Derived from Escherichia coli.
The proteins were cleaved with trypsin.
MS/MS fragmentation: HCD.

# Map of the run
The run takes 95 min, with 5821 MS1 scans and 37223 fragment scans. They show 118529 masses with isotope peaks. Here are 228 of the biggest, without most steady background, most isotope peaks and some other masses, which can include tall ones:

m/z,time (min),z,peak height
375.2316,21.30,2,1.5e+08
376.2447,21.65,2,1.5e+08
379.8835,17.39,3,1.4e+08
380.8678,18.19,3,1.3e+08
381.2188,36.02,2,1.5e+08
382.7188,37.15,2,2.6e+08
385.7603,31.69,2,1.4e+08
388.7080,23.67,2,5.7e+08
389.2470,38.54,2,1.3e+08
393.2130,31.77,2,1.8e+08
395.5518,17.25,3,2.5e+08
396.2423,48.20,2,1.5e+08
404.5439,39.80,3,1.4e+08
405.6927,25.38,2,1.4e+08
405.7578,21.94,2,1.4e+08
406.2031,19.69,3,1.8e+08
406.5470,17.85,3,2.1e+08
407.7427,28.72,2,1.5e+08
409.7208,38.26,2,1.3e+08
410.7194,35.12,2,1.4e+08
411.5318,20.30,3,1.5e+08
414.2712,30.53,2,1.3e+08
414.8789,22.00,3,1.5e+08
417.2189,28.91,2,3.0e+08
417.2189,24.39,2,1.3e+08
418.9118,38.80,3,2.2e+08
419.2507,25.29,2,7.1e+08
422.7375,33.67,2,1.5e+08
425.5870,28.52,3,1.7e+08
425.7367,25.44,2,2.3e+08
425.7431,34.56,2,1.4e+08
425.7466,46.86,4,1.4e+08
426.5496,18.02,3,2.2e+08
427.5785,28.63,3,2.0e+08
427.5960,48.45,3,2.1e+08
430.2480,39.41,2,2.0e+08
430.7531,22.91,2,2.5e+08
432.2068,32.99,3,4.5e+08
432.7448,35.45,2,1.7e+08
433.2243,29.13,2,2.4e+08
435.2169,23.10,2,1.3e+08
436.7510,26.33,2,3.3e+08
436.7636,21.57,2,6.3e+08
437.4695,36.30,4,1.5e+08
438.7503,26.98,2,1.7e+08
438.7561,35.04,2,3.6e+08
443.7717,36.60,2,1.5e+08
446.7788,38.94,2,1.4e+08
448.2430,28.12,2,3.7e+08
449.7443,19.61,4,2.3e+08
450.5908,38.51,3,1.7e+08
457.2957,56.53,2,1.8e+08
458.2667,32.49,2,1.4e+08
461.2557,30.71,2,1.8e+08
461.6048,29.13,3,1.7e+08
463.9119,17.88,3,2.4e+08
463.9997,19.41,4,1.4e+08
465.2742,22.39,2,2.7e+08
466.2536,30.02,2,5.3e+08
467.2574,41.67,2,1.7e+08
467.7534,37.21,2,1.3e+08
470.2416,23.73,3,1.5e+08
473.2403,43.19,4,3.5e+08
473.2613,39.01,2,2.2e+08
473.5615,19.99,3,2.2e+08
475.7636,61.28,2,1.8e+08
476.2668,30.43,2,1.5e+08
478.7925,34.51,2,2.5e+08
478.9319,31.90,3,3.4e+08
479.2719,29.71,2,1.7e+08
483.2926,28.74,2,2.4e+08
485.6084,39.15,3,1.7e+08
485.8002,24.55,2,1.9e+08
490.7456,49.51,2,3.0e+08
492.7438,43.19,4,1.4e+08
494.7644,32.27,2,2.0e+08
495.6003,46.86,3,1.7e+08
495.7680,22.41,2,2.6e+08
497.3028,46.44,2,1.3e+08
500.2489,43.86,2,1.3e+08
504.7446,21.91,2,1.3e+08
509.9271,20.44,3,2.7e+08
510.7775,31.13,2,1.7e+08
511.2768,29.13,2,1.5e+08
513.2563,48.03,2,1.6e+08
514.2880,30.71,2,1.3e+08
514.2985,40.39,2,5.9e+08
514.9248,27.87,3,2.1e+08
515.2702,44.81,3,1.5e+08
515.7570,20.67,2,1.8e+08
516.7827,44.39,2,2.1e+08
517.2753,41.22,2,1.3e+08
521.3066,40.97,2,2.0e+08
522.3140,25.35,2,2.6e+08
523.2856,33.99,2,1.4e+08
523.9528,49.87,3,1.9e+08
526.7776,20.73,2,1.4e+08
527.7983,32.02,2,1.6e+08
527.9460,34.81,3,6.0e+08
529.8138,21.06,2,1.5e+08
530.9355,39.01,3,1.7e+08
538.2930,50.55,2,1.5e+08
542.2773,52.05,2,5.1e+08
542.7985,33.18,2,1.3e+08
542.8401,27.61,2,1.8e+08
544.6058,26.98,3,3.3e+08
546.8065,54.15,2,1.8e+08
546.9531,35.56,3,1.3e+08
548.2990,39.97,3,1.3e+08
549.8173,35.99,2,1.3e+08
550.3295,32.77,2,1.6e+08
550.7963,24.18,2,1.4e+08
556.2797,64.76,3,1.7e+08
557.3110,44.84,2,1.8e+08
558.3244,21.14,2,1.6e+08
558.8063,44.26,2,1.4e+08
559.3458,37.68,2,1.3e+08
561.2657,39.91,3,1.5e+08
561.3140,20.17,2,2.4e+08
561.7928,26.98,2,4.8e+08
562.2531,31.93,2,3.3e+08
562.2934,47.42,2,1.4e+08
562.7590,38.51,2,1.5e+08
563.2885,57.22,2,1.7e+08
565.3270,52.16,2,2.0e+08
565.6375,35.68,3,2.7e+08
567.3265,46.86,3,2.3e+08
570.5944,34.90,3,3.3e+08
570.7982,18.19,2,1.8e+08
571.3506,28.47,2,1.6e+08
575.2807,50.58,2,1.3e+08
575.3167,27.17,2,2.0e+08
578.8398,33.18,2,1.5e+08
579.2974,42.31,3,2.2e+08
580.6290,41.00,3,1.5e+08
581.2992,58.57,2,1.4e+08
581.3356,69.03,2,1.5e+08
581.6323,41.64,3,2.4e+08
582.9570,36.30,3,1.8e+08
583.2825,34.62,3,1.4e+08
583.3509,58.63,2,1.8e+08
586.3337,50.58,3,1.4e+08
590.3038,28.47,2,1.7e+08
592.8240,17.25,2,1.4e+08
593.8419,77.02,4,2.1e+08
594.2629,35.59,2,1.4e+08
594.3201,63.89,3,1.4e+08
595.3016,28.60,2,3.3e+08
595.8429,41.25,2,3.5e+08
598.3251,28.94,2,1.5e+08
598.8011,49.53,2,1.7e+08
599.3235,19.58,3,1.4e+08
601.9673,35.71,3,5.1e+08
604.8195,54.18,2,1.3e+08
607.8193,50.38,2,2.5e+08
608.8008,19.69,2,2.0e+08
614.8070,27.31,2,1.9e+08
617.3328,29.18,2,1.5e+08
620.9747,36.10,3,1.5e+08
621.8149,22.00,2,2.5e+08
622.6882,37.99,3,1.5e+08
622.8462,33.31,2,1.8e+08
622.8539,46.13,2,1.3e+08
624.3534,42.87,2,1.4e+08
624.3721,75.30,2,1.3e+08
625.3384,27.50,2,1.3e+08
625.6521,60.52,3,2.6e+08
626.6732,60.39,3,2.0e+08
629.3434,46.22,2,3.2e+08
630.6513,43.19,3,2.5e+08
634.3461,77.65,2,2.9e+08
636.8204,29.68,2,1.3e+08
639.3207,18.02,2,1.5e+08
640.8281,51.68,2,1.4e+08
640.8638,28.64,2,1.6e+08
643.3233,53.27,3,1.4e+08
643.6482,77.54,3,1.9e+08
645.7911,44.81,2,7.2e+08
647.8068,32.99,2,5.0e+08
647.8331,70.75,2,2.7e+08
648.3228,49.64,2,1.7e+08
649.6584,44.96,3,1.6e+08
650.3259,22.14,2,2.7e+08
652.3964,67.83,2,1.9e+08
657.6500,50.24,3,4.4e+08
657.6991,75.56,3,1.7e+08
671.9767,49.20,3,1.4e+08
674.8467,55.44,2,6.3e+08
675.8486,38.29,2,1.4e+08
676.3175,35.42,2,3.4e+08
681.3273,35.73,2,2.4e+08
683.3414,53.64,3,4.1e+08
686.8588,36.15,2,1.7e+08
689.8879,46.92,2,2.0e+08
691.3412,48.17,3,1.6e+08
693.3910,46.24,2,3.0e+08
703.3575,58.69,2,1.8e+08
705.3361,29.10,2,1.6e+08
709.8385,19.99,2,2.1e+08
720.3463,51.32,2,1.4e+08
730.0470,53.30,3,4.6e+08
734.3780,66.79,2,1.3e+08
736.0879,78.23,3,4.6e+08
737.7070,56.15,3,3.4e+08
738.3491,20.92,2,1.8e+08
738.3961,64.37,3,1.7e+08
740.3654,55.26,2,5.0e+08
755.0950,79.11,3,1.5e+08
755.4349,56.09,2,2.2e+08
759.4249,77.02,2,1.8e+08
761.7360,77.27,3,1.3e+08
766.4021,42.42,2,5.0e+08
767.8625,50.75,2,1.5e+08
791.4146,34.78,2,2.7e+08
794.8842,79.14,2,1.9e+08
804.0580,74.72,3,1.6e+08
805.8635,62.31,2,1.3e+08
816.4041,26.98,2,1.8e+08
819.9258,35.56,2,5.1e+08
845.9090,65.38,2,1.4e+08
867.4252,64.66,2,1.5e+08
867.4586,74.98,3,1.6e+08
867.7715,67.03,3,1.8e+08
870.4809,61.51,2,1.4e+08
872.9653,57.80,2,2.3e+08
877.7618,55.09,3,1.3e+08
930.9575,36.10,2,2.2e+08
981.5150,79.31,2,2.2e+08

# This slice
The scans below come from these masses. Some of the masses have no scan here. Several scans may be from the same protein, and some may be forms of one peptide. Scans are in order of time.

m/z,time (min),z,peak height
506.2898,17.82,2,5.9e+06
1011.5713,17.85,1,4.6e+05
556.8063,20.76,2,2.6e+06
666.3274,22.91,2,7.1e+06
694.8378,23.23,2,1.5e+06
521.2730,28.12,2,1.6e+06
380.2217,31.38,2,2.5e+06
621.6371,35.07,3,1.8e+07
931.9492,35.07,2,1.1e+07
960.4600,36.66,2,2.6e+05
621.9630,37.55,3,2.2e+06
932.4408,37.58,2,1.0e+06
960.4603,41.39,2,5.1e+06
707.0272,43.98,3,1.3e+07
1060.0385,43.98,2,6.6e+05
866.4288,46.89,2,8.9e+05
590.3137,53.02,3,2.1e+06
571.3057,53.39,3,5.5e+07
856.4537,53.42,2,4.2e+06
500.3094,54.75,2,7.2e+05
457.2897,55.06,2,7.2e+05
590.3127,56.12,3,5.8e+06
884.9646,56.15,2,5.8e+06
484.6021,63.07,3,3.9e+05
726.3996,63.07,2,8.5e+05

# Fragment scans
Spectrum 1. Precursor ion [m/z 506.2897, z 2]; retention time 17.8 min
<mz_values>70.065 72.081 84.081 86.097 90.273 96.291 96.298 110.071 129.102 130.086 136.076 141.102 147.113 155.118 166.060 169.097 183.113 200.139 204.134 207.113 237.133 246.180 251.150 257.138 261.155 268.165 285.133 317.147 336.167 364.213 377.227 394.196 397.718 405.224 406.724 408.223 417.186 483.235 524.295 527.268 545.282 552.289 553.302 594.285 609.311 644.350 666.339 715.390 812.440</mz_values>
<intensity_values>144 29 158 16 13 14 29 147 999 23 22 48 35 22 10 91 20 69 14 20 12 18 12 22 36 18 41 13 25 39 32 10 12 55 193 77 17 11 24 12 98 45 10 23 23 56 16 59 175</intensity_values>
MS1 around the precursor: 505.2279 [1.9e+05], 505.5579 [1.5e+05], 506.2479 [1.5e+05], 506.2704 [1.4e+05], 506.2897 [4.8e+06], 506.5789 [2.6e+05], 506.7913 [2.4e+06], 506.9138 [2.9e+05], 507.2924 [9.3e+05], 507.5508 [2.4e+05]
Rank 1: AKPAVHFGGK [very strong]
Identified fragments:
* 70.07 = Imm-P
* 72.08 = Imm-V
* 84.08 = Imm-K-NH3
* 110.07 = Imm-H
* 129.10 = y1-H2O
* 130.09 = y1-NH3
* 147.11 = y1
* 183.11 = b2-NH3
* 200.14 = b2
* 204.13 = y2
* 261.16 = y3
* 268.17 = int PAV
* 405.22 = int PAVH
* 406.72 = y8 2+
* 408.22 = y4
* 545.28 = y5
* 552.29 = int PAVHF
* 609.31 = int PAVHFG
* 644.35 = y6
* 715.39 = y7
* 812.44 = y8

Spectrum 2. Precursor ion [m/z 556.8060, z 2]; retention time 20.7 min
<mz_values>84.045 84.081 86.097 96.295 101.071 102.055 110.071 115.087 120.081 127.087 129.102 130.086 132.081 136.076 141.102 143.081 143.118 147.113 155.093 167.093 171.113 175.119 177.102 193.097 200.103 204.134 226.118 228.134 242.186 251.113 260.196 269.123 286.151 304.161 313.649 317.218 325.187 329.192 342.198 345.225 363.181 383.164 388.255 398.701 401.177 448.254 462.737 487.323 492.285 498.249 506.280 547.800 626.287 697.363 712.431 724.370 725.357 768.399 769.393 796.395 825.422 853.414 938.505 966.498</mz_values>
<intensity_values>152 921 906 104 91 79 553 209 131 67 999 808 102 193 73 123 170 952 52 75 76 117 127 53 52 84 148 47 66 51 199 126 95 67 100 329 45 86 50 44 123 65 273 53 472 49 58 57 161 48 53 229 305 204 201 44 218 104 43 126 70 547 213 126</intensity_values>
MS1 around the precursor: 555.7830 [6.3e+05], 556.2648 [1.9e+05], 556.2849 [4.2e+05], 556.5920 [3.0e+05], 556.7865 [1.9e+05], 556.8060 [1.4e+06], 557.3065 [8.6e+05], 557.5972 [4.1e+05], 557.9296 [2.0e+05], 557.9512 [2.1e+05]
Rank 1: ERDPQVAGLK [very strong]
Identified fragments:
* 84.05 = Imm-E-H2O
* 84.08 = Imm-K-NH3
* 86.10 = Imm-L/I
* 101.07 = Imm-Q
* 102.06 = a1
* 129.10 = y1-H2O
* 130.09 = y1-NH3
* 143.12 = int VA-CO
* 147.11 = y1
* 171.11 = int VA
* 226.12 = int PQ
* 228.13 = int QV
* 242.19 = y2-H2O
* 260.20 = y2
* 269.12 = b2-NH3
* 286.15 = b2
* 313.65 = b5 2+
* 317.22 = y3
* 325.19 = int PQV
* 363.18 = b6 2+
* 383.16 = b3-H2O
* 388.26 = y4
* 398.70 = b7 2+
* 401.18 = b3
* 487.32 = y5
* 492.29 = y9 2+
* 547.80 = precursor-H2O 2+
* 626.29 = b5
* 697.36 = a6
* 712.43 = y7
* 725.36 = b6
* 768.40 = a7
* 796.40 = b7
* 825.42 = a8
* 853.41 = b8
* 938.51 = a9
* 966.50 = b9

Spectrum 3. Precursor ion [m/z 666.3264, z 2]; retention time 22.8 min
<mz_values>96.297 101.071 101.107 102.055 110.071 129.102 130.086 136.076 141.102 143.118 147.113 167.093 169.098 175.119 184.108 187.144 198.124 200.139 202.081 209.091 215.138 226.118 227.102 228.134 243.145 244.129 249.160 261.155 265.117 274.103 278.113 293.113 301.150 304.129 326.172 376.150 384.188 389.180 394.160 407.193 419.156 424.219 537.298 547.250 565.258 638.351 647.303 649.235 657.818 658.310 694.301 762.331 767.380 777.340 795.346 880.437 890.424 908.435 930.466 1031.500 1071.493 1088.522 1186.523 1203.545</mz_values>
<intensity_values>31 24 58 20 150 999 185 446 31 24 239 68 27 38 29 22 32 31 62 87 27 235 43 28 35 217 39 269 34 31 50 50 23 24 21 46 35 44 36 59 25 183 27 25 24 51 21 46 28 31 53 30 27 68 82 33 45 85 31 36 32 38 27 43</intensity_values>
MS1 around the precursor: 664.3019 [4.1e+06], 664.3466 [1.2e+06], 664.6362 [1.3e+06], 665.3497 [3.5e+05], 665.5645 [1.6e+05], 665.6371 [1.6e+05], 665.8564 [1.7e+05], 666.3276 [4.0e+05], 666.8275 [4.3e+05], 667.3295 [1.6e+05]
Rank 1: KDGTYETIYNK [very strong]
Identified fragments:
* 101.11 = a1
* 102.06 = Imm-E
* 129.10 = y1-H2O
* 130.09 = y1-NH3
* 136.08 = Imm-Y
* 147.11 = y1
* 187.14 = int TI-CO
* 215.14 = int TI
* 226.12 = b2-H2O
* 227.10 = b2-NH3
* 243.15 = y2-H2O
* 244.13 = b2
* 261.16 = y2
* 265.12 = int TY
* 274.10 = int DGT
* 278.11 = int YN
* 293.11 = int YE
* 301.15 = b3
* 376.15 = int TYE-H2O
* 384.19 = b4-H2O
* 389.18 = b7-H2O 2+
* 394.16 = int TYE
* 407.19 = y3-NH3
* 424.22 = y3
* 537.30 = y4
* 547.25 = b5-H2O
* 565.26 = b5
* 638.35 = y5
* 657.82 = precursor-NH3 2+
* 694.30 = b6
* 767.38 = y6
* 777.34 = b7-H2O
* 795.35 = b7
* 880.44 = a8
* 890.42 = b8-H2O
* 908.44 = b8
* 930.47 = y7
* 1031.50 = y8
* 1071.49 = b9
* 1088.52 = y9
* 1186.52 = y10-NH3
* 1203.55 = y10

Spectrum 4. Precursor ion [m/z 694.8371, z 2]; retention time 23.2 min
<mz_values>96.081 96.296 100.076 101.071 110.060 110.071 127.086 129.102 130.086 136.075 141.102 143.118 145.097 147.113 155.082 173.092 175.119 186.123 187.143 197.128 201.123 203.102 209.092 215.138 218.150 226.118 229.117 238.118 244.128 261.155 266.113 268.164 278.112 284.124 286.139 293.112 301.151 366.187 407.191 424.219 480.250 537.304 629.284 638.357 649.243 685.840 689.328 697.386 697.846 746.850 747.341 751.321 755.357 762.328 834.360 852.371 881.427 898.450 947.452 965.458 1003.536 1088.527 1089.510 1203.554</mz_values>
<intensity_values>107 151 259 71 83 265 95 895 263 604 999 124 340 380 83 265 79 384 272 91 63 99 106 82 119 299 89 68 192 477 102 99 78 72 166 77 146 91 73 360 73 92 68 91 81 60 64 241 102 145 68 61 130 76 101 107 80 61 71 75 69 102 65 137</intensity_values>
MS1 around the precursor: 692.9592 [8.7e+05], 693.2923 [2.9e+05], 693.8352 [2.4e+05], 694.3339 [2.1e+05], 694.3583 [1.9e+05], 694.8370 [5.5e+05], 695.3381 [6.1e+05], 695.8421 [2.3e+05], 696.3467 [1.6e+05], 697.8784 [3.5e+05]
Compared with scan 3, the neutral mass is about 57.02 Da heavier. Shared peaks include that scan's y1, y2, y3, y4, y5, y9 and y10. Shifted by that mass: that scan's b2 to 301.15, b6 to 751.32, b7 to 852.37, b8 to 965.46.
Rank 1: (cam)-KDGTYETIYNK [weak]; K(cam)DGTYETIYNK [very weak]
The site of the modification is ambiguous.
Identified fragments, assuming the first:
* 129.10 = y1-H2O
* 130.09 = y1-NH3
* 136.08 = Imm-Y
* 147.11 = y1
* 186.12 = b1
* 244.13 = y2-NH3
* 261.16 = y2
* 284.12 = b2-NH3
* 301.15 = b2
* 407.19 = y3-NH3
* 424.22 = y3
* 537.30 = y4
* 638.36 = y5
* 685.84 = precursor-H2O 2+
* 751.32 = b6
* 834.36 = b7-H2O
* 852.37 = b7
* 947.45 = b8-H2O
* 965.46 = b8
* 1088.53 = y9
* 1203.55 = y10

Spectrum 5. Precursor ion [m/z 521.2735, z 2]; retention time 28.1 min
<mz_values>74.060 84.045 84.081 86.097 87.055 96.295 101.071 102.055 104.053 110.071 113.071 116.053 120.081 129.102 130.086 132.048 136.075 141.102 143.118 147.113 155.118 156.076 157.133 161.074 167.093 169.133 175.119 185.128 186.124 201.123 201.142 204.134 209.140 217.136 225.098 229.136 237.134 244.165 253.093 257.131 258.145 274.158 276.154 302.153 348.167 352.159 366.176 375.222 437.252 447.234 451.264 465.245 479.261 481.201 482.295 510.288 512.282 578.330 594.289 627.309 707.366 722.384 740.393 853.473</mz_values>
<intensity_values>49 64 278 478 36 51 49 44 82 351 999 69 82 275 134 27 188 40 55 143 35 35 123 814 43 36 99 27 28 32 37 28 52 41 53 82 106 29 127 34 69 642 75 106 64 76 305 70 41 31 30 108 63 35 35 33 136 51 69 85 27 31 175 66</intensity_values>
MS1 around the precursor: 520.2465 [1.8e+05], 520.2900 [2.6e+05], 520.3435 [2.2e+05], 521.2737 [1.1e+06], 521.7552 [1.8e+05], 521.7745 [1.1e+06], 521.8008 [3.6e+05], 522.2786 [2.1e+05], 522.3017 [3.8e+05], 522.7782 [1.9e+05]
Rank 1: (cam)-MLIDHVEK [strong]; M(cam)LIDHVEK [very weak]
The site of the modification is ambiguous.
Identified fragments, assuming the first:
* 84.05 = Imm-E-H2O
* 84.08 = Imm-K-NH3
* 86.10 = Imm-L/I
* 102.06 = Imm-E
* 104.05 = Imm-M
* 110.07 = Imm-H
* 129.10 = y1-H2O
* 130.09 = y1-NH3
* 147.11 = y1
* 161.07 = a1
* 209.14 = int HV-CO
* 225.10 = int DH-CO
* 237.13 = int HV
* 253.09 = int DH
* 258.15 = y2-H2O
* 274.16 = a2
* 276.15 = y2
* 302.15 = b2
* 352.16 = int DHV
* 366.18 = int IDH
* 375.22 = y3
* 465.25 = int IDHV
* 479.26 = int LIDH
* 481.20 = int DHVE
* 512.28 = y4
* 627.31 = y5
* 722.38 = y6-H2O
* 740.39 = y6
* 853.47 = y7

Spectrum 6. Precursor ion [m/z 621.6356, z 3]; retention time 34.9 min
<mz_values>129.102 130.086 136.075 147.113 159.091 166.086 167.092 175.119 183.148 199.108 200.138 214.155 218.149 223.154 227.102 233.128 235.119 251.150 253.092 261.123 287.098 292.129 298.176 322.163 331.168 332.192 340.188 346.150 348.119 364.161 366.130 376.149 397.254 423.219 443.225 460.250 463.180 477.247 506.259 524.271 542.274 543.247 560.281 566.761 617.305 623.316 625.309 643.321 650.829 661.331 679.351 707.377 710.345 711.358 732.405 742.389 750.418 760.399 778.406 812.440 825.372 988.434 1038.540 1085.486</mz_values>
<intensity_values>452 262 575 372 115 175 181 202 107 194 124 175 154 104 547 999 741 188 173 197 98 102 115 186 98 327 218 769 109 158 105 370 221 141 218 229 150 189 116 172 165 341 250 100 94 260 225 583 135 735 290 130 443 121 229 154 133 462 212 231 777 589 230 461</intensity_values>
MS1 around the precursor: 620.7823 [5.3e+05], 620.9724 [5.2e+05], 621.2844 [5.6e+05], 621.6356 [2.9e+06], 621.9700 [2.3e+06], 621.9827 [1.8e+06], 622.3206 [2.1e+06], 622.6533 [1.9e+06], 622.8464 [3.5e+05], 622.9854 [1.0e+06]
Rank 1: HPEITTVPYDSYQNAK [very strong]
Identified fragments:
* 129.10 = y1-H2O
* 130.09 = y1-NH3
* 136.08 = Imm-Y
* 147.11 = y1
* 199.11 = int PE-CO
* 200.14 = y2-H2O
* 218.15 = y2
* 227.10 = int PE
* 233.13 = int PY-CO
* 235.12 = b2
* 261.12 = int PY
* 292.13 = int YQ
* 298.18 = int TVP
* 331.17 = b6-H2O 2+
* 332.19 = y3
* 340.19 = int PEI
* 346.15 = b3-H2O
* 348.12 = int YDS-H2O
* 364.16 = b3
* 366.13 = int YDS
* 376.15 = int PYD
* 443.23 = y4-NH3
* 460.25 = y4
* 463.18 = int PYDS
* 477.25 = b4
* 543.25 = y9 2+
* 560.28 = b5-H2O
* 623.32 = y5
* 661.33 = b6-H2O
* 710.35 = y6
* 750.42 = a7
* 760.40 = b7-H2O
* 778.41 = b7
* 825.37 = y7
* 988.43 = y8
* 1085.49 = y9

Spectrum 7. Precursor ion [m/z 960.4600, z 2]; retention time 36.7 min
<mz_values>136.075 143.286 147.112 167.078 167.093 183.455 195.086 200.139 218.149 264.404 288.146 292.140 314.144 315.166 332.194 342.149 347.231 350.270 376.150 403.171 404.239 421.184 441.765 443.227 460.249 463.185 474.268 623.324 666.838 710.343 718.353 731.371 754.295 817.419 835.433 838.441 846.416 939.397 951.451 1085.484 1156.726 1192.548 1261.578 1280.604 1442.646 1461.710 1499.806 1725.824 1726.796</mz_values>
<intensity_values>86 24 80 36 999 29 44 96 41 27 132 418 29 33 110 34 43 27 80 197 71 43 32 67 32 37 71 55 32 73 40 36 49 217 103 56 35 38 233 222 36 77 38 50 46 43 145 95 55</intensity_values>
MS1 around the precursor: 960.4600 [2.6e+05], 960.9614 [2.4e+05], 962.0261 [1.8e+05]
Relative to scan 6, the neutral mass is about 57.02 Da heavier. Recurring here: that scan's y1, y2, y3, y4, y6 and y9. Shifted by that mass: that scan's b2 to 292.14, b3 to 421.18, b7 to 835.43.
Rank 1: H(cam)PEITTVPYDSYQNAK [moderate]; (cam)-HPEITTVPYDSYQNAK [very weak]
The site of the modification is ambiguous.
Identified fragments, assuming the first:
* 136.08 = Imm-Y
* 147.11 = y1
* 167.09 = a1
* 200.14 = y2-H2O
* 218.15 = y2
* 292.14 = b2
* 314.14 = int QNA
* 315.17 = y3-NH3
* 332.19 = y3
* 376.15 = int PYD
* 403.17 = b3-H2O
* 421.18 = b3
* 443.23 = y4-NH3
* 460.25 = y4
* 463.19 = int PYDS
* 710.34 = y6
* 718.35 = b6-H2O
* 817.42 = b7-H2O
* 835.43 = b7
* 951.45 = precursor-H2O 2+
* 1085.48 = y9
* 1192.55 = b10-H2O
* 1442.65 = b12-H2O
* 1725.82 = y15

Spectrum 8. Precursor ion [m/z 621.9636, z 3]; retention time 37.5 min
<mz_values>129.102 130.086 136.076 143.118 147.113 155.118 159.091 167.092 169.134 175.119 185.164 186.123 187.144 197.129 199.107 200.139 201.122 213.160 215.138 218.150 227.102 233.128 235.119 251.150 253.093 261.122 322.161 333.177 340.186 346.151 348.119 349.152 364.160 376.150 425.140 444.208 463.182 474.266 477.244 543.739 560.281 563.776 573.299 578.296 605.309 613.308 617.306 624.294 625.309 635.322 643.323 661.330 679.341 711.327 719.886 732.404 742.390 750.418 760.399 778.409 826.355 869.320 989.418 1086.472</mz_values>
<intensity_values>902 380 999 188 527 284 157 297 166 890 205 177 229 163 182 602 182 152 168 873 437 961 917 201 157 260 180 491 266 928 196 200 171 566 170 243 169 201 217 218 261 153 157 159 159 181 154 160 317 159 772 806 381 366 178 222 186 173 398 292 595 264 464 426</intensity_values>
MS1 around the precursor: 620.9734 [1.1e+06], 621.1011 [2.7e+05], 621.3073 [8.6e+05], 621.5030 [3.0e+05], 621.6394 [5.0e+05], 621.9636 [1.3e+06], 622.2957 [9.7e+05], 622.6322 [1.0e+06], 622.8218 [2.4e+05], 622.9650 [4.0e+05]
Compared with scan 6, the neutral mass is about 0.98 Da heavier. The peaks in common include that scan's b2, b3, b4, b7, y1 and y2. Shifted by that mass: scan 6's y3 to 333.18, y5 to 624.29, y6 to 711.33, y7 to 826.36, y8 to 989.42.
Rank 1: HPEITTVPYDSYQN(deam)AK [very strong]
Identified fragments:
* 129.10 = y1-H2O
* 130.09 = y1-NH3
* 136.08 = Imm-Y
* 147.11 = y1
* 167.09 = y3 2+
* 169.13 = int VP-CO
* 187.14 = int IT-CO
* 197.13 = int VP
* 199.11 = int PE-CO
* 200.14 = y2-H2O
* 201.12 = y2-NH3
* 215.14 = int IT
* 218.15 = y2
* 227.10 = int PE
* 233.13 = int PY-CO
* 235.12 = b2
* 261.12 = int PY
* 333.18 = y3
* 340.19 = int PEI
* 346.15 = b3-H2O
* 364.16 = b3
* 376.15 = int PYD
* 444.21 = y4-NH3
* 463.18 = int PYDS
* 477.24 = b4
* 543.74 = y9 2+
* 560.28 = b5-H2O
* 578.30 = b5
* 624.29 = y5
* 661.33 = b6-H2O
* 679.34 = b6
* 711.33 = y6
* 750.42 = a7
* 760.40 = b7-H2O
* 778.41 = b7
* 826.36 = y7
* 989.42 = y8
* 1086.47 = y9

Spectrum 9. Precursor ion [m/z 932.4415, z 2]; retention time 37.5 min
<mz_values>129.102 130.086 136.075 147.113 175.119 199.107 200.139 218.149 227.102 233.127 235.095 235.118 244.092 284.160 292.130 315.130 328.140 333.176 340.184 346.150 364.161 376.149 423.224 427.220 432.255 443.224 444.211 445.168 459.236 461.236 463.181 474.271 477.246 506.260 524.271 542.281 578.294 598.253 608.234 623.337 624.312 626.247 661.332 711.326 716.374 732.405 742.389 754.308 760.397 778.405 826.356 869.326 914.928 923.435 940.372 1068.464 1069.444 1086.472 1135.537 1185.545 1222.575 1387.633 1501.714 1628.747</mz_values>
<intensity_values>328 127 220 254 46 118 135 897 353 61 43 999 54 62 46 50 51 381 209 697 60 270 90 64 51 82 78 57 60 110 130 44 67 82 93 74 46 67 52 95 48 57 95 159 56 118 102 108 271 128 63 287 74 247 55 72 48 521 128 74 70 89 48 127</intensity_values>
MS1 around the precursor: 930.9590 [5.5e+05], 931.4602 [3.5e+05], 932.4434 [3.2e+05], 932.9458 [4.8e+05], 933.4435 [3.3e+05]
Same neutral mass as scan 8, at another charge and at about the same time. Shared peaks include scan 8's b5, b7, y1, y2, y3, y6, y7 and y9.
Rank 1: HPEITTVPYDSYQN(deam)AK [very strong]
Identified fragments:
* 129.10 = y1-H2O
* 130.09 = y1-NH3
* 136.08 = Imm-Y
* 147.11 = y1
* 199.11 = int PE-CO
* 200.14 = y2-H2O
* 218.15 = y2
* 227.10 = int PE
* 235.12 = b2
* 244.09 = int QN(deam)
* 292.13 = int YQ
* 315.13 = int QN(deam)A
* 333.18 = y3
* 340.18 = int PEI
* 346.15 = b3-H2O
* 364.16 = b3
* 376.15 = int PYD
* 443.22 = y4-H2O
* 444.21 = y4-NH3
* 459.24 = b4-H2O
* 461.24 = y4
* 463.18 = int PYDS
* 477.25 = b4
* 542.28 = int PEITT
* 578.29 = b5
* 626.25 = int PYDSY
* 661.33 = b6-H2O
* 711.33 = y6
* 760.40 = b7-H2O
* 778.41 = b7
* 826.36 = y7
* 923.44 = precursor-H2O 2+
* 1068.46 = y9-H2O
* 1069.44 = y9-NH3
* 1086.47 = y9
* 1135.54 = b10-H2O
* 1185.55 = y10
* 1222.58 = b11-H2O
* 1387.63 = y12

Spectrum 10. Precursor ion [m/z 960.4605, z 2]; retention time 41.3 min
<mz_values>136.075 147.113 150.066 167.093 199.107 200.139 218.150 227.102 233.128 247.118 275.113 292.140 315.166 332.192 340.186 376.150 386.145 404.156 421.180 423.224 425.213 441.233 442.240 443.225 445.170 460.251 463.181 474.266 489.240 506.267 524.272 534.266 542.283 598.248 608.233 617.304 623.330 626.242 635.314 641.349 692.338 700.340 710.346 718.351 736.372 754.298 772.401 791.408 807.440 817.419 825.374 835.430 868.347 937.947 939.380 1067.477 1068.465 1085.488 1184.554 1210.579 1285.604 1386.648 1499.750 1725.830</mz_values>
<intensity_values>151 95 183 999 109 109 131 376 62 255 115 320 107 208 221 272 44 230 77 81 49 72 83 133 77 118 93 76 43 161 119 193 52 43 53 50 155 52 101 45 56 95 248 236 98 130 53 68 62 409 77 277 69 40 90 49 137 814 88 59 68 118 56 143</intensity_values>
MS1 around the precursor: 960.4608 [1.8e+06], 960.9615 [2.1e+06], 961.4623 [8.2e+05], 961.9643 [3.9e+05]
Against scan 6, this peptide measures about 57.02 Da heavier. The peaks in common include that scan's y1, y2, y3, y4, y6, y7 and y9. Shifted by that mass: scan 6's b2 to 292.14, b3 to 421.18, b4 to 534.27, b7 to 835.43.
Rank 1: (cam)-HPEITTVPYDSYQNAK [weak]; H(cam)PEITTVPYDSYQNAK [very weak]
The site of the modification is ambiguous.
Identified fragments, assuming the first:
* 136.08 = Imm-Y
* 147.11 = y1
* 167.09 = a1
* 199.11 = int PE-CO
* 200.14 = y2-H2O
* 218.15 = y2
* 227.10 = int PE
* 292.14 = b2
* 315.17 = y3-NH3
* 332.19 = y3
* 340.19 = int PEI
* 376.15 = int PYD
* 421.18 = b3
* 441.23 = int PEIT
* 442.24 = y4-H2O
* 443.23 = y4-NH3
* 460.25 = y4
* 463.18 = int PYDS
* 534.27 = b4
* 542.28 = int PEITT
* 617.30 = b5-H2O
* 626.24 = int PYDSY
* 635.31 = b5
* 641.35 = int PEITTV
* 692.34 = y6-H2O
* 710.35 = y6
* 718.35 = b6-H2O
* 754.30 = int PYDSYQ
* 807.44 = a7
* 817.42 = b7-H2O
* 825.37 = y7
* 835.43 = b7
* 1067.48 = y9-H2O
* 1068.47 = y9-NH3
* 1085.49 = y9
* 1184.55 = y10
* 1210.58 = b10
* 1285.60 = y11
* 1386.65 = y12
* 1725.83 = y15

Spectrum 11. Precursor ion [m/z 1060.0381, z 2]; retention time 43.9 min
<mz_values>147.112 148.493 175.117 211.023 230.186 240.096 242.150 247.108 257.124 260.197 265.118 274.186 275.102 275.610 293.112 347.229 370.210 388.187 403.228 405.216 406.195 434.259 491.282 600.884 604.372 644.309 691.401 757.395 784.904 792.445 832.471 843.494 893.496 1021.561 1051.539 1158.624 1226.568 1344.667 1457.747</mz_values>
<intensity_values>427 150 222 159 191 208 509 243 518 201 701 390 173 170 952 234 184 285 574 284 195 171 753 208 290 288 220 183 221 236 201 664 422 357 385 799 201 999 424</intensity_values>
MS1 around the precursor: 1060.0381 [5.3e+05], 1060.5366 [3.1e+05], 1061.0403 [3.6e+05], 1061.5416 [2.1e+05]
Rank 1: EYLQQLGEHQTTSIGSSLK [very strong]
Identified fragments:
* 147.11 = y1
* 242.15 = int LQ
* 257.12 = int QQ
* 260.20 = y2
* 265.12 = a2
* 275.10 = b2-H2O
* 293.11 = b2
* 347.23 = y3
* 370.21 = int LQQ
* 388.19 = b3-H2O
* 406.20 = b3
* 434.26 = y4
* 491.28 = y5
* 604.37 = y6
* 644.31 = b5-H2O
* 691.40 = y7
* 757.40 = b6-H2O
* 784.90 = y15-NH3 2+
* 792.45 = y8
* 893.50 = y9
* 1021.56 = y10
* 1051.54 = precursor-NH3 2+
* 1158.62 = y11
* 1226.57 = b10
* 1344.67 = y13
* 1457.75 = y14

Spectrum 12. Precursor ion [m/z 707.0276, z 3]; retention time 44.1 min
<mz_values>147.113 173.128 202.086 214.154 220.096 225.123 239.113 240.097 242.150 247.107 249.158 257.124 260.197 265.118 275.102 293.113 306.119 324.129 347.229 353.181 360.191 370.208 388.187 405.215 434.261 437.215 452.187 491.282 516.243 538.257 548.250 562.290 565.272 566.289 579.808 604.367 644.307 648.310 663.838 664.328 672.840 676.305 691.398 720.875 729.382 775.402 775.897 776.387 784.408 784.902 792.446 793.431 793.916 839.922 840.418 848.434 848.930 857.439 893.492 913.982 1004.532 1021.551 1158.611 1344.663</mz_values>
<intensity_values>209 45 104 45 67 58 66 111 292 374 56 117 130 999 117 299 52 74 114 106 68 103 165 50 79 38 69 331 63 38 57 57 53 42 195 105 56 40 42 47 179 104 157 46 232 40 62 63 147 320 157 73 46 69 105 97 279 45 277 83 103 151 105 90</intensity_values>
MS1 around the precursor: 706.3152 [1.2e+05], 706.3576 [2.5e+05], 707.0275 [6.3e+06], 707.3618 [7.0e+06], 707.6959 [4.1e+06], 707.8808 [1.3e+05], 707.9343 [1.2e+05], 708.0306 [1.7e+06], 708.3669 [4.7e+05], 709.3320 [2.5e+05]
The same neutral mass as scan 11, at another charge and at about the same time. Recurring here: scan 11's y5, y6, y7, y8, y9, y10, y11 and y13.
Rank 1: EYLQQLGEHQTTSIGSSLK [very strong]
Identified fragments:
* 147.11 = y1
* 214.15 = int LQ-CO
* 242.15 = int LQ
* 257.12 = int QQ
* 260.20 = y2
* 265.12 = a2
* 275.10 = b2-H2O
* 293.11 = b2
* 306.12 = int GEH-H2O
* 324.13 = int GEH
* 347.23 = y3
* 370.21 = int LQQ
* 388.19 = b3-H2O
* 405.22 = int YLQ
* 434.26 = y4
* 437.22 = int LGEH
* 452.19 = int GEHQ
* 491.28 = y5
* 516.24 = b4-H2O
* 579.81 = y11 2+
* 604.37 = y6
* 644.31 = b5-H2O
* 663.84 = y13-H2O 2+
* 672.84 = y13 2+
* 691.40 = y7
* 720.88 = y14-NH3 2+
* 729.38 = y14 2+
* 775.40 = b6
* 784.41 = y15-H2O 2+
* 784.90 = y15-NH3 2+
* 792.45 = y8
* 848.43 = y16-H2O 2+
* 848.93 = y16-NH3 2+
* 857.44 = y16 2+
* 893.49 = y9
* 913.98 = y17 2+
* 1004.53 = y10-NH3
* 1021.55 = y10
* 1158.61 = y11
* 1344.66 = y13

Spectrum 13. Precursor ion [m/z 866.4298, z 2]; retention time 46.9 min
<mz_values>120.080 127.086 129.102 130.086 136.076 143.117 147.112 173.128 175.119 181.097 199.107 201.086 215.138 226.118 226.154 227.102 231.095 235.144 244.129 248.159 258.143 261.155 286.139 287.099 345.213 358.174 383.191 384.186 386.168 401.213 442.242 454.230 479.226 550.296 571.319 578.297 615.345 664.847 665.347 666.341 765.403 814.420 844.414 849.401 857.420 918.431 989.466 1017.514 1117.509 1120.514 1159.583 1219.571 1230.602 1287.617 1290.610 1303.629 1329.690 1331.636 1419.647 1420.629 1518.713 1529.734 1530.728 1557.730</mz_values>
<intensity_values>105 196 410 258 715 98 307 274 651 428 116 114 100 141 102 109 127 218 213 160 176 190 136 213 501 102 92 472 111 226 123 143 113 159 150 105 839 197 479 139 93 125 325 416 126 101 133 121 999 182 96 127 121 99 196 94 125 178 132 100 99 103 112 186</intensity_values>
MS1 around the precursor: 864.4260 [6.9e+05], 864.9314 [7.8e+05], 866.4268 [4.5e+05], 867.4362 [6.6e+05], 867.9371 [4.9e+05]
Rank 1: (cam)-RVEAVMAGMDITPER [strong]
Identified fragments:
* 175.12 = y1
* 384.19 = y3-NH3
* 401.21 = y3
* 442.24 = b3
* 615.35 = y5
* 814.42 = b7
* 857.42 = precursor-H2O 2+
* 918.43 = y8
* 989.47 = y9
* 1117.51 = b10
* 1120.51 = y10
* 1219.57 = y11
* 1230.60 = b11
* 1290.61 = y12
* 1331.64 = b12
* 1419.65 = y13
* 1518.71 = y14
* 1529.73 = a14
* 1530.73 = a14 13C
* 1557.73 = b14

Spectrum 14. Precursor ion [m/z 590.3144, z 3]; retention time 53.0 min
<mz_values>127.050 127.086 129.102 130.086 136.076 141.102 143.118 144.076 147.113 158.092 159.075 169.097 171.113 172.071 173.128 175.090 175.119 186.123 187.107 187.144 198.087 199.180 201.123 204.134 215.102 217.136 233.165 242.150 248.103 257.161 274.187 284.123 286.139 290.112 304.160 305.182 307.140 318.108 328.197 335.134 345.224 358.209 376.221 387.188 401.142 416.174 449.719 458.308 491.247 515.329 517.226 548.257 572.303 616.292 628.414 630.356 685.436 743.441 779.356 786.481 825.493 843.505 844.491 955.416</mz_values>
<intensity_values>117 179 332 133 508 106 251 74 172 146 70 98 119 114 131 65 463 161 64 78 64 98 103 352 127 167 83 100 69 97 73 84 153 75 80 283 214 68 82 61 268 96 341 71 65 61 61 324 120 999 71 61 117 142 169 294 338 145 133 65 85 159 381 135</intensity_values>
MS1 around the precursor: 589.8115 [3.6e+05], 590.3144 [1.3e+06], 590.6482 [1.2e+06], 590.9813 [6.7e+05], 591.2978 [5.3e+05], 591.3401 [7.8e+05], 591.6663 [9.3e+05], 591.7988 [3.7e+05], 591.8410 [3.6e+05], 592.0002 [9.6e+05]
Rank 1: (cam)-VTDKDYFGTGLGIAVR [weak]; VTDK(cam)DYFGTGLGIAVR [very weak]; VTDKD(cam)YFGTGLGIAVR [very weak]; VTD(cam)KDYFGTGLGIAVR [very weak]
The site of the modification is ambiguous.
Identified fragments, assuming the first:
* 129.10 = a1
* 136.08 = Imm-Y
* 143.12 = int GL-CO
* 158.09 = y1-NH3
* 159.08 = int GT
* 171.11 = int GL
* 175.12 = y1
* 242.15 = int GIA
* 257.16 = y2-NH3
* 274.19 = y2
* 328.20 = y3-NH3
* 345.22 = y3
* 458.31 = y4
* 515.33 = y5
* 616.29 = b5
* 628.41 = y6
* 685.44 = y7
* 779.36 = b6
* 786.48 = y8
* 825.49 = y9-H2O
* 843.51 = y9

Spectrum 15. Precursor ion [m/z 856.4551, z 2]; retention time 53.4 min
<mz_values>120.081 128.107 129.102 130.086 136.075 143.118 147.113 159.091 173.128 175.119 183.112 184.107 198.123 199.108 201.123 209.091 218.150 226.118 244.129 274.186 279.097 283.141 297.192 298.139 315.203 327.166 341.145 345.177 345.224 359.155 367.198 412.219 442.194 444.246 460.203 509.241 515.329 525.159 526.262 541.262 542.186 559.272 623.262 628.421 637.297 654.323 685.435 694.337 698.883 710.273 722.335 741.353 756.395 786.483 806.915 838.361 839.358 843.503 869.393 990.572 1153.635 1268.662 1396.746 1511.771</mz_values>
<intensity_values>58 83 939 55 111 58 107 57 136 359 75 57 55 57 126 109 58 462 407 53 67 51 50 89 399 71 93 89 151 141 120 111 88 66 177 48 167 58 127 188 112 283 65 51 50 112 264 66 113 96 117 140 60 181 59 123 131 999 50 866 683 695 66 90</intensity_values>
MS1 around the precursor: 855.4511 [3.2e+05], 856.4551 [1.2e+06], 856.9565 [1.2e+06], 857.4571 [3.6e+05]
Rank 1: VTDKDYFGTGLGIAVR [very strong]
Identified fragments:
* 120.08 = Imm-F
* 136.08 = Imm-Y
* 173.13 = a2
* 175.12 = y1
* 183.11 = b2-H2O
* 201.12 = b2
* 244.13 = int DK
* 274.19 = y2
* 279.10 = int DY
* 298.14 = b3-H2O
* 327.17 = int TDK-H2O
* 345.18 = int TDK
* 345.22 = y3
* 359.16 = int DKD
* 444.25 = b4
* 460.20 = int TDKD
* 515.33 = y5
* 541.26 = b5-H2O
* 559.27 = b5
* 685.44 = y7
* 694.34 = a6
* 698.88 = y13 2+
* 722.34 = b6
* 756.40 = y14 2+
* 786.48 = y8
* 806.92 = y15 2+
* 843.50 = y9
* 990.57 = y10
* 1153.64 = y11
* 1268.66 = y12
* 1396.75 = y13
* 1511.77 = y14

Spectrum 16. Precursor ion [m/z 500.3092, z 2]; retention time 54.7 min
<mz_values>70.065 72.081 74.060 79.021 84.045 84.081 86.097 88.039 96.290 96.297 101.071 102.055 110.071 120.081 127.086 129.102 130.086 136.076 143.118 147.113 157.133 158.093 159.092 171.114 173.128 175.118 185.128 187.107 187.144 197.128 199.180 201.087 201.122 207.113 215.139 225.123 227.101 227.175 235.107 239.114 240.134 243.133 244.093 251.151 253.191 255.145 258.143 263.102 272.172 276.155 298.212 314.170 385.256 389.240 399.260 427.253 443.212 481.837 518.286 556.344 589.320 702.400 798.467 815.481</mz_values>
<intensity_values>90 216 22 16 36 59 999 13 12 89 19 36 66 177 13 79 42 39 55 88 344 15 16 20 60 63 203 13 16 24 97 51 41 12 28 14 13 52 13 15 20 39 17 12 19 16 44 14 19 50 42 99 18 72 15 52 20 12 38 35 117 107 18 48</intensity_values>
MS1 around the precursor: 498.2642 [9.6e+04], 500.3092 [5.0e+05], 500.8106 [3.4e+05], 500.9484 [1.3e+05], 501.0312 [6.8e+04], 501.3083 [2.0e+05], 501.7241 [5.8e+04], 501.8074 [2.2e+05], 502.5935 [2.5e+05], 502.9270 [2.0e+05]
Rank 1: ALILAELEK [very strong]
Identified fragments:
* 84.05 = Imm-E-H2O
* 84.08 = Imm-K-NH3
* 86.10 = Imm-L/I
* 102.06 = Imm-E
* 129.10 = y1-H2O
* 130.09 = y1-NH3
* 147.11 = y1
* 157.13 = a2
* 185.13 = b2
* 199.18 = int LI-CO
* 201.09 = int AE
* 215.14 = int EL-CO
* 225.12 = int EL-H2O
* 227.18 = int LI
* 243.13 = int EL
* 258.14 = y2-H2O
* 276.16 = y2
* 298.21 = b3
* 314.17 = int LAE
* 389.24 = y3
* 427.25 = int ILAE
* 443.21 = int AELE
* 518.29 = y4
* 589.32 = y5
* 702.40 = y6
* 798.47 = y7-NH3
* 815.48 = y7

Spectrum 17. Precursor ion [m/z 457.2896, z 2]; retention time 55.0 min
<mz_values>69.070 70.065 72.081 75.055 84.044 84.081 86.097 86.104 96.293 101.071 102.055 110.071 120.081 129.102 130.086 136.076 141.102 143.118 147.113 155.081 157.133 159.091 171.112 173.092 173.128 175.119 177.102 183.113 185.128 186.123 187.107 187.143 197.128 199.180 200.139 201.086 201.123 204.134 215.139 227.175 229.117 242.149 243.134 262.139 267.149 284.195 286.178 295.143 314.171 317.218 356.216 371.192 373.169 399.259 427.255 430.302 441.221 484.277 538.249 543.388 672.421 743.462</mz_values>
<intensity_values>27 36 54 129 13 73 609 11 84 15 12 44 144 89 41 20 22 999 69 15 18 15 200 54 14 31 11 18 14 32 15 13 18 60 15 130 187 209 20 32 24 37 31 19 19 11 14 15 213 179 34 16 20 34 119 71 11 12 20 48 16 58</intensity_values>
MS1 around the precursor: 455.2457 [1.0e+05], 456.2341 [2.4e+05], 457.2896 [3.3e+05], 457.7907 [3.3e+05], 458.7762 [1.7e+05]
Rank 1: GIAEIIIGK [very strong]
Identified fragments:
* 84.04 = Imm-E-H2O
* 84.08 = Imm-K-NH3
* 86.10 = Imm-L/I
* 102.06 = Imm-E
* 129.10 = y1-H2O
* 130.09 = y1-NH3
* 143.12 = a2
* 147.11 = y1
* 157.13 = int IA-CO
* 171.11 = b2
* 173.09 = int AE-CO
* 185.13 = int IA
* 186.12 = y2-H2O
* 187.11 = y2-NH3
* 199.18 = int II-CO
* 201.09 = int AE
* 204.13 = y2
* 215.14 = int EI-CO
* 227.18 = int II
* 242.15 = b3
* 243.13 = int EI
* 284.20 = int IIG
* 314.17 = int IAE
* 317.22 = y3
* 356.22 = int EII
* 371.19 = b4
* 427.26 = int IAEI
* 430.30 = y4
* 484.28 = b5
* 543.39 = y5
* 672.42 = y6
* 743.46 = y7

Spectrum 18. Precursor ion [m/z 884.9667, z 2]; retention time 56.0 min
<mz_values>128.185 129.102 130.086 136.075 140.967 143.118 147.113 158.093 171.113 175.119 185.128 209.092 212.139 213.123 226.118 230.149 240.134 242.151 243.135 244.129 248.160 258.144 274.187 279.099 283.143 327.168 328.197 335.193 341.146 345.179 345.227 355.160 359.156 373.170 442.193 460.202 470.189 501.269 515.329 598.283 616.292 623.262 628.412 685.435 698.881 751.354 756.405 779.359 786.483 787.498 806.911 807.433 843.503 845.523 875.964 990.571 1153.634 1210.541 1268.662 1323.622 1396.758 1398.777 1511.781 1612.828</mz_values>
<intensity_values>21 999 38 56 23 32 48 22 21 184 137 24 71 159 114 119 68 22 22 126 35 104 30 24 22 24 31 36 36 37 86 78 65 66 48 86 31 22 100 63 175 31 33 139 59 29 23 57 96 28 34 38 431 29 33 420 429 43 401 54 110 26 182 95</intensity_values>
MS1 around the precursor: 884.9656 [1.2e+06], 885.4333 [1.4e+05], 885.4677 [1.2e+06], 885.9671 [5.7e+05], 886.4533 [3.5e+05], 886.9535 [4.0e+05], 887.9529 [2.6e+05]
Relative to scan 15, the neutral mass is about 57.02 Da heavier. The peaks in common include scan 15's y9, y10, y11, y12, y13, y13 2+, y14 and y15 2+. Moved by the same mass: scan 15's b2 to 258.14, b4 to 501.27, b5 to 616.29, b6 to 779.36.
Rank 1: (cam)-VTDKDYFGTGLGIAVR [strong]
Identified fragments:
* 129.10 = a1
* 136.08 = Imm-Y
* 143.12 = int GL-CO
* 158.09 = y1-NH3
* 171.11 = int GL
* 175.12 = y1
* 185.13 = int IA
* 230.15 = a2
* 240.13 = b2-H2O
* 242.15 = int GIA
* 244.13 = int DK
* 258.14 = b2
* 274.19 = y2
* 279.10 = int DY
* 328.20 = y3-NH3
* 345.18 = a3
* 345.23 = y3
* 355.16 = b3-H2O
* 359.16 = int DKD
* 373.17 = b3
* 460.20 = int TDKD
* 501.27 = b4
* 515.33 = y5
* 598.28 = b5-H2O
* 616.29 = b5
* 628.41 = y6
* 685.44 = y7
* 698.88 = y13 2+
* 779.36 = b6
* 786.48 = y8
* 806.91 = y15 2+
* 843.50 = y9
* 875.96 = precursor-H2O 2+
* 990.57 = y10
* 1153.63 = y11
* 1268.66 = y12
* 1396.76 = y13
* 1511.78 = y14
* 1612.83 = y15

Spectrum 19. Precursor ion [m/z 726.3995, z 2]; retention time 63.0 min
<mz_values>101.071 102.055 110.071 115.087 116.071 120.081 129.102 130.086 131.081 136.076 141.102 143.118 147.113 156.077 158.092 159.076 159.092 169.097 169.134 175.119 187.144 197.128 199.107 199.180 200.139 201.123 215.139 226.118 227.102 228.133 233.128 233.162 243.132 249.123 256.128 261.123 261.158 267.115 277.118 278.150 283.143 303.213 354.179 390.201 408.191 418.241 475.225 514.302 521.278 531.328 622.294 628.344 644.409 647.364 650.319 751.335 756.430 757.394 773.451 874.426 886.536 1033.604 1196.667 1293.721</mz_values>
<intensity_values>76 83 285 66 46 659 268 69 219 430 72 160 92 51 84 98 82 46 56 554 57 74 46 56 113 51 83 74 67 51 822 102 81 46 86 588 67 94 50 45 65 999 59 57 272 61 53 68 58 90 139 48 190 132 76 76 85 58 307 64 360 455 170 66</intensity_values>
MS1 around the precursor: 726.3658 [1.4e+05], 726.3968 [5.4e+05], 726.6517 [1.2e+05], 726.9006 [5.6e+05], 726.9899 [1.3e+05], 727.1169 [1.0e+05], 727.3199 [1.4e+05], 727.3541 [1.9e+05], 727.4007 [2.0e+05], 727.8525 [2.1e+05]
Rank 1: SAPYFLEILDKR [very strong]
Identified fragments:
* 102.06 = Imm-E
* 120.08 = Imm-F
* 131.08 = a2
* 136.08 = Imm-Y
* 141.10 = int AP-CO
* 158.09 = y1-NH3
* 159.08 = b2
* 169.10 = int AP
* 175.12 = y1
* 215.14 = int LE-CO
* 228.13 = a3
* 233.13 = int PY-CO
* 243.13 = int LE
* 256.13 = b3
* 261.12 = int PY
* 261.16 = int FL
* 303.21 = y2
* 390.20 = int FLE
* 408.19 = int PYF
* 418.24 = y3
* 514.30 = y4-NH3
* 521.28 = int PYFL
* 531.33 = y4
* 644.41 = y5
* 647.36 = y10 2+
* 650.32 = int PYFLE
* 756.43 = y6-NH3
* 773.45 = y6
* 886.54 = y7
* 1033.60 = y8
* 1196.67 = y9
* 1293.72 = y10

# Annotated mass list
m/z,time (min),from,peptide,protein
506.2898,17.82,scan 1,AKPAVHFGGK,glgC
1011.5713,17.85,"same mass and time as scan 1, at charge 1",AKPAVHFGGK,glgC
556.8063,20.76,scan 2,ERDPQVAGLK,dnaB
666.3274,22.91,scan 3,KDGTYETIYNK,artI
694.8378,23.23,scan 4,(cam)-KDGTYETIYNK (site uncertain),artI
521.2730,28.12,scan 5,(cam)-MLIDHVEK (site uncertain),glgC
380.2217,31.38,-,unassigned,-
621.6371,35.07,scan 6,HPEITTVPYDSYQNAK,artI
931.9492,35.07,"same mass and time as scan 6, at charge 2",HPEITTVPYDSYQNAK,artI
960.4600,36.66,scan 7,H(cam)PEITTVPYDSYQNAK (site uncertain),artI
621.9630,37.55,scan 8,HPEITTVPYDSYQN(deam)AK,artI
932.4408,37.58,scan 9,HPEITTVPYDSYQN(deam)AK,artI
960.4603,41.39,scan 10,(cam)-HPEITTVPYDSYQNAK (site uncertain),artI
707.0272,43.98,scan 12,EYLQQLGEHQTTSIGSSLK,cysQ
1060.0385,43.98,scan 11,EYLQQLGEHQTTSIGSSLK,cysQ
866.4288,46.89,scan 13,(cam)-RVEAVMAGMDITPER,artI
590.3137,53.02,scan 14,(cam)-VTDKDYFGTGLGIAVR (uncertain),"artI, if the peptide is right"
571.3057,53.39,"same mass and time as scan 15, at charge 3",VTDKDYFGTGLGIAVR,artI
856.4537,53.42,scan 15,VTDKDYFGTGLGIAVR,artI
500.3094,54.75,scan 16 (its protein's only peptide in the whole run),ALILAELEK,yqcC (rests on one peptide)
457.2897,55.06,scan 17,GIAEIIIGK,dnaB
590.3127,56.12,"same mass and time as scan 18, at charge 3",(cam)-VTDKDYFGTGLGIAVR,artI
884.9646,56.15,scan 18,(cam)-VTDKDYFGTGLGIAVR,artI
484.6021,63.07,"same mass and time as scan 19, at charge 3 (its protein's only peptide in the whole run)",SAPYFLEILDKR,yidA (rests on one peptide)
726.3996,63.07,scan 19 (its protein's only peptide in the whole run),SAPYFLEILDKR,yidA (rests on one peptide)

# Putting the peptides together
- Scans 1 and 5: 2 peptides of Glucose-1-phosphate adenylyltransferase (glgC, P0A6V3). These scans cover residues 41-50 and 152-159 of its 431 residues.
- Scans 2 and 17: 2 peptides of Replicative DNA helicase DnaB (dnaB, Q8X5V3). These scans cover residues 16-25 and 432-440 of its 471 residues.
- Scans 3, 4, 6, 7, 8, 9, 10, 13, 15 and 18: 4 peptides of Putative ABC transporter arginine-binding protein 2 (artI, P30859). These scans cover residues 80-94, 145-160, 195-210 and 229-239 of its 243 residues. Scan 14 may belong here too.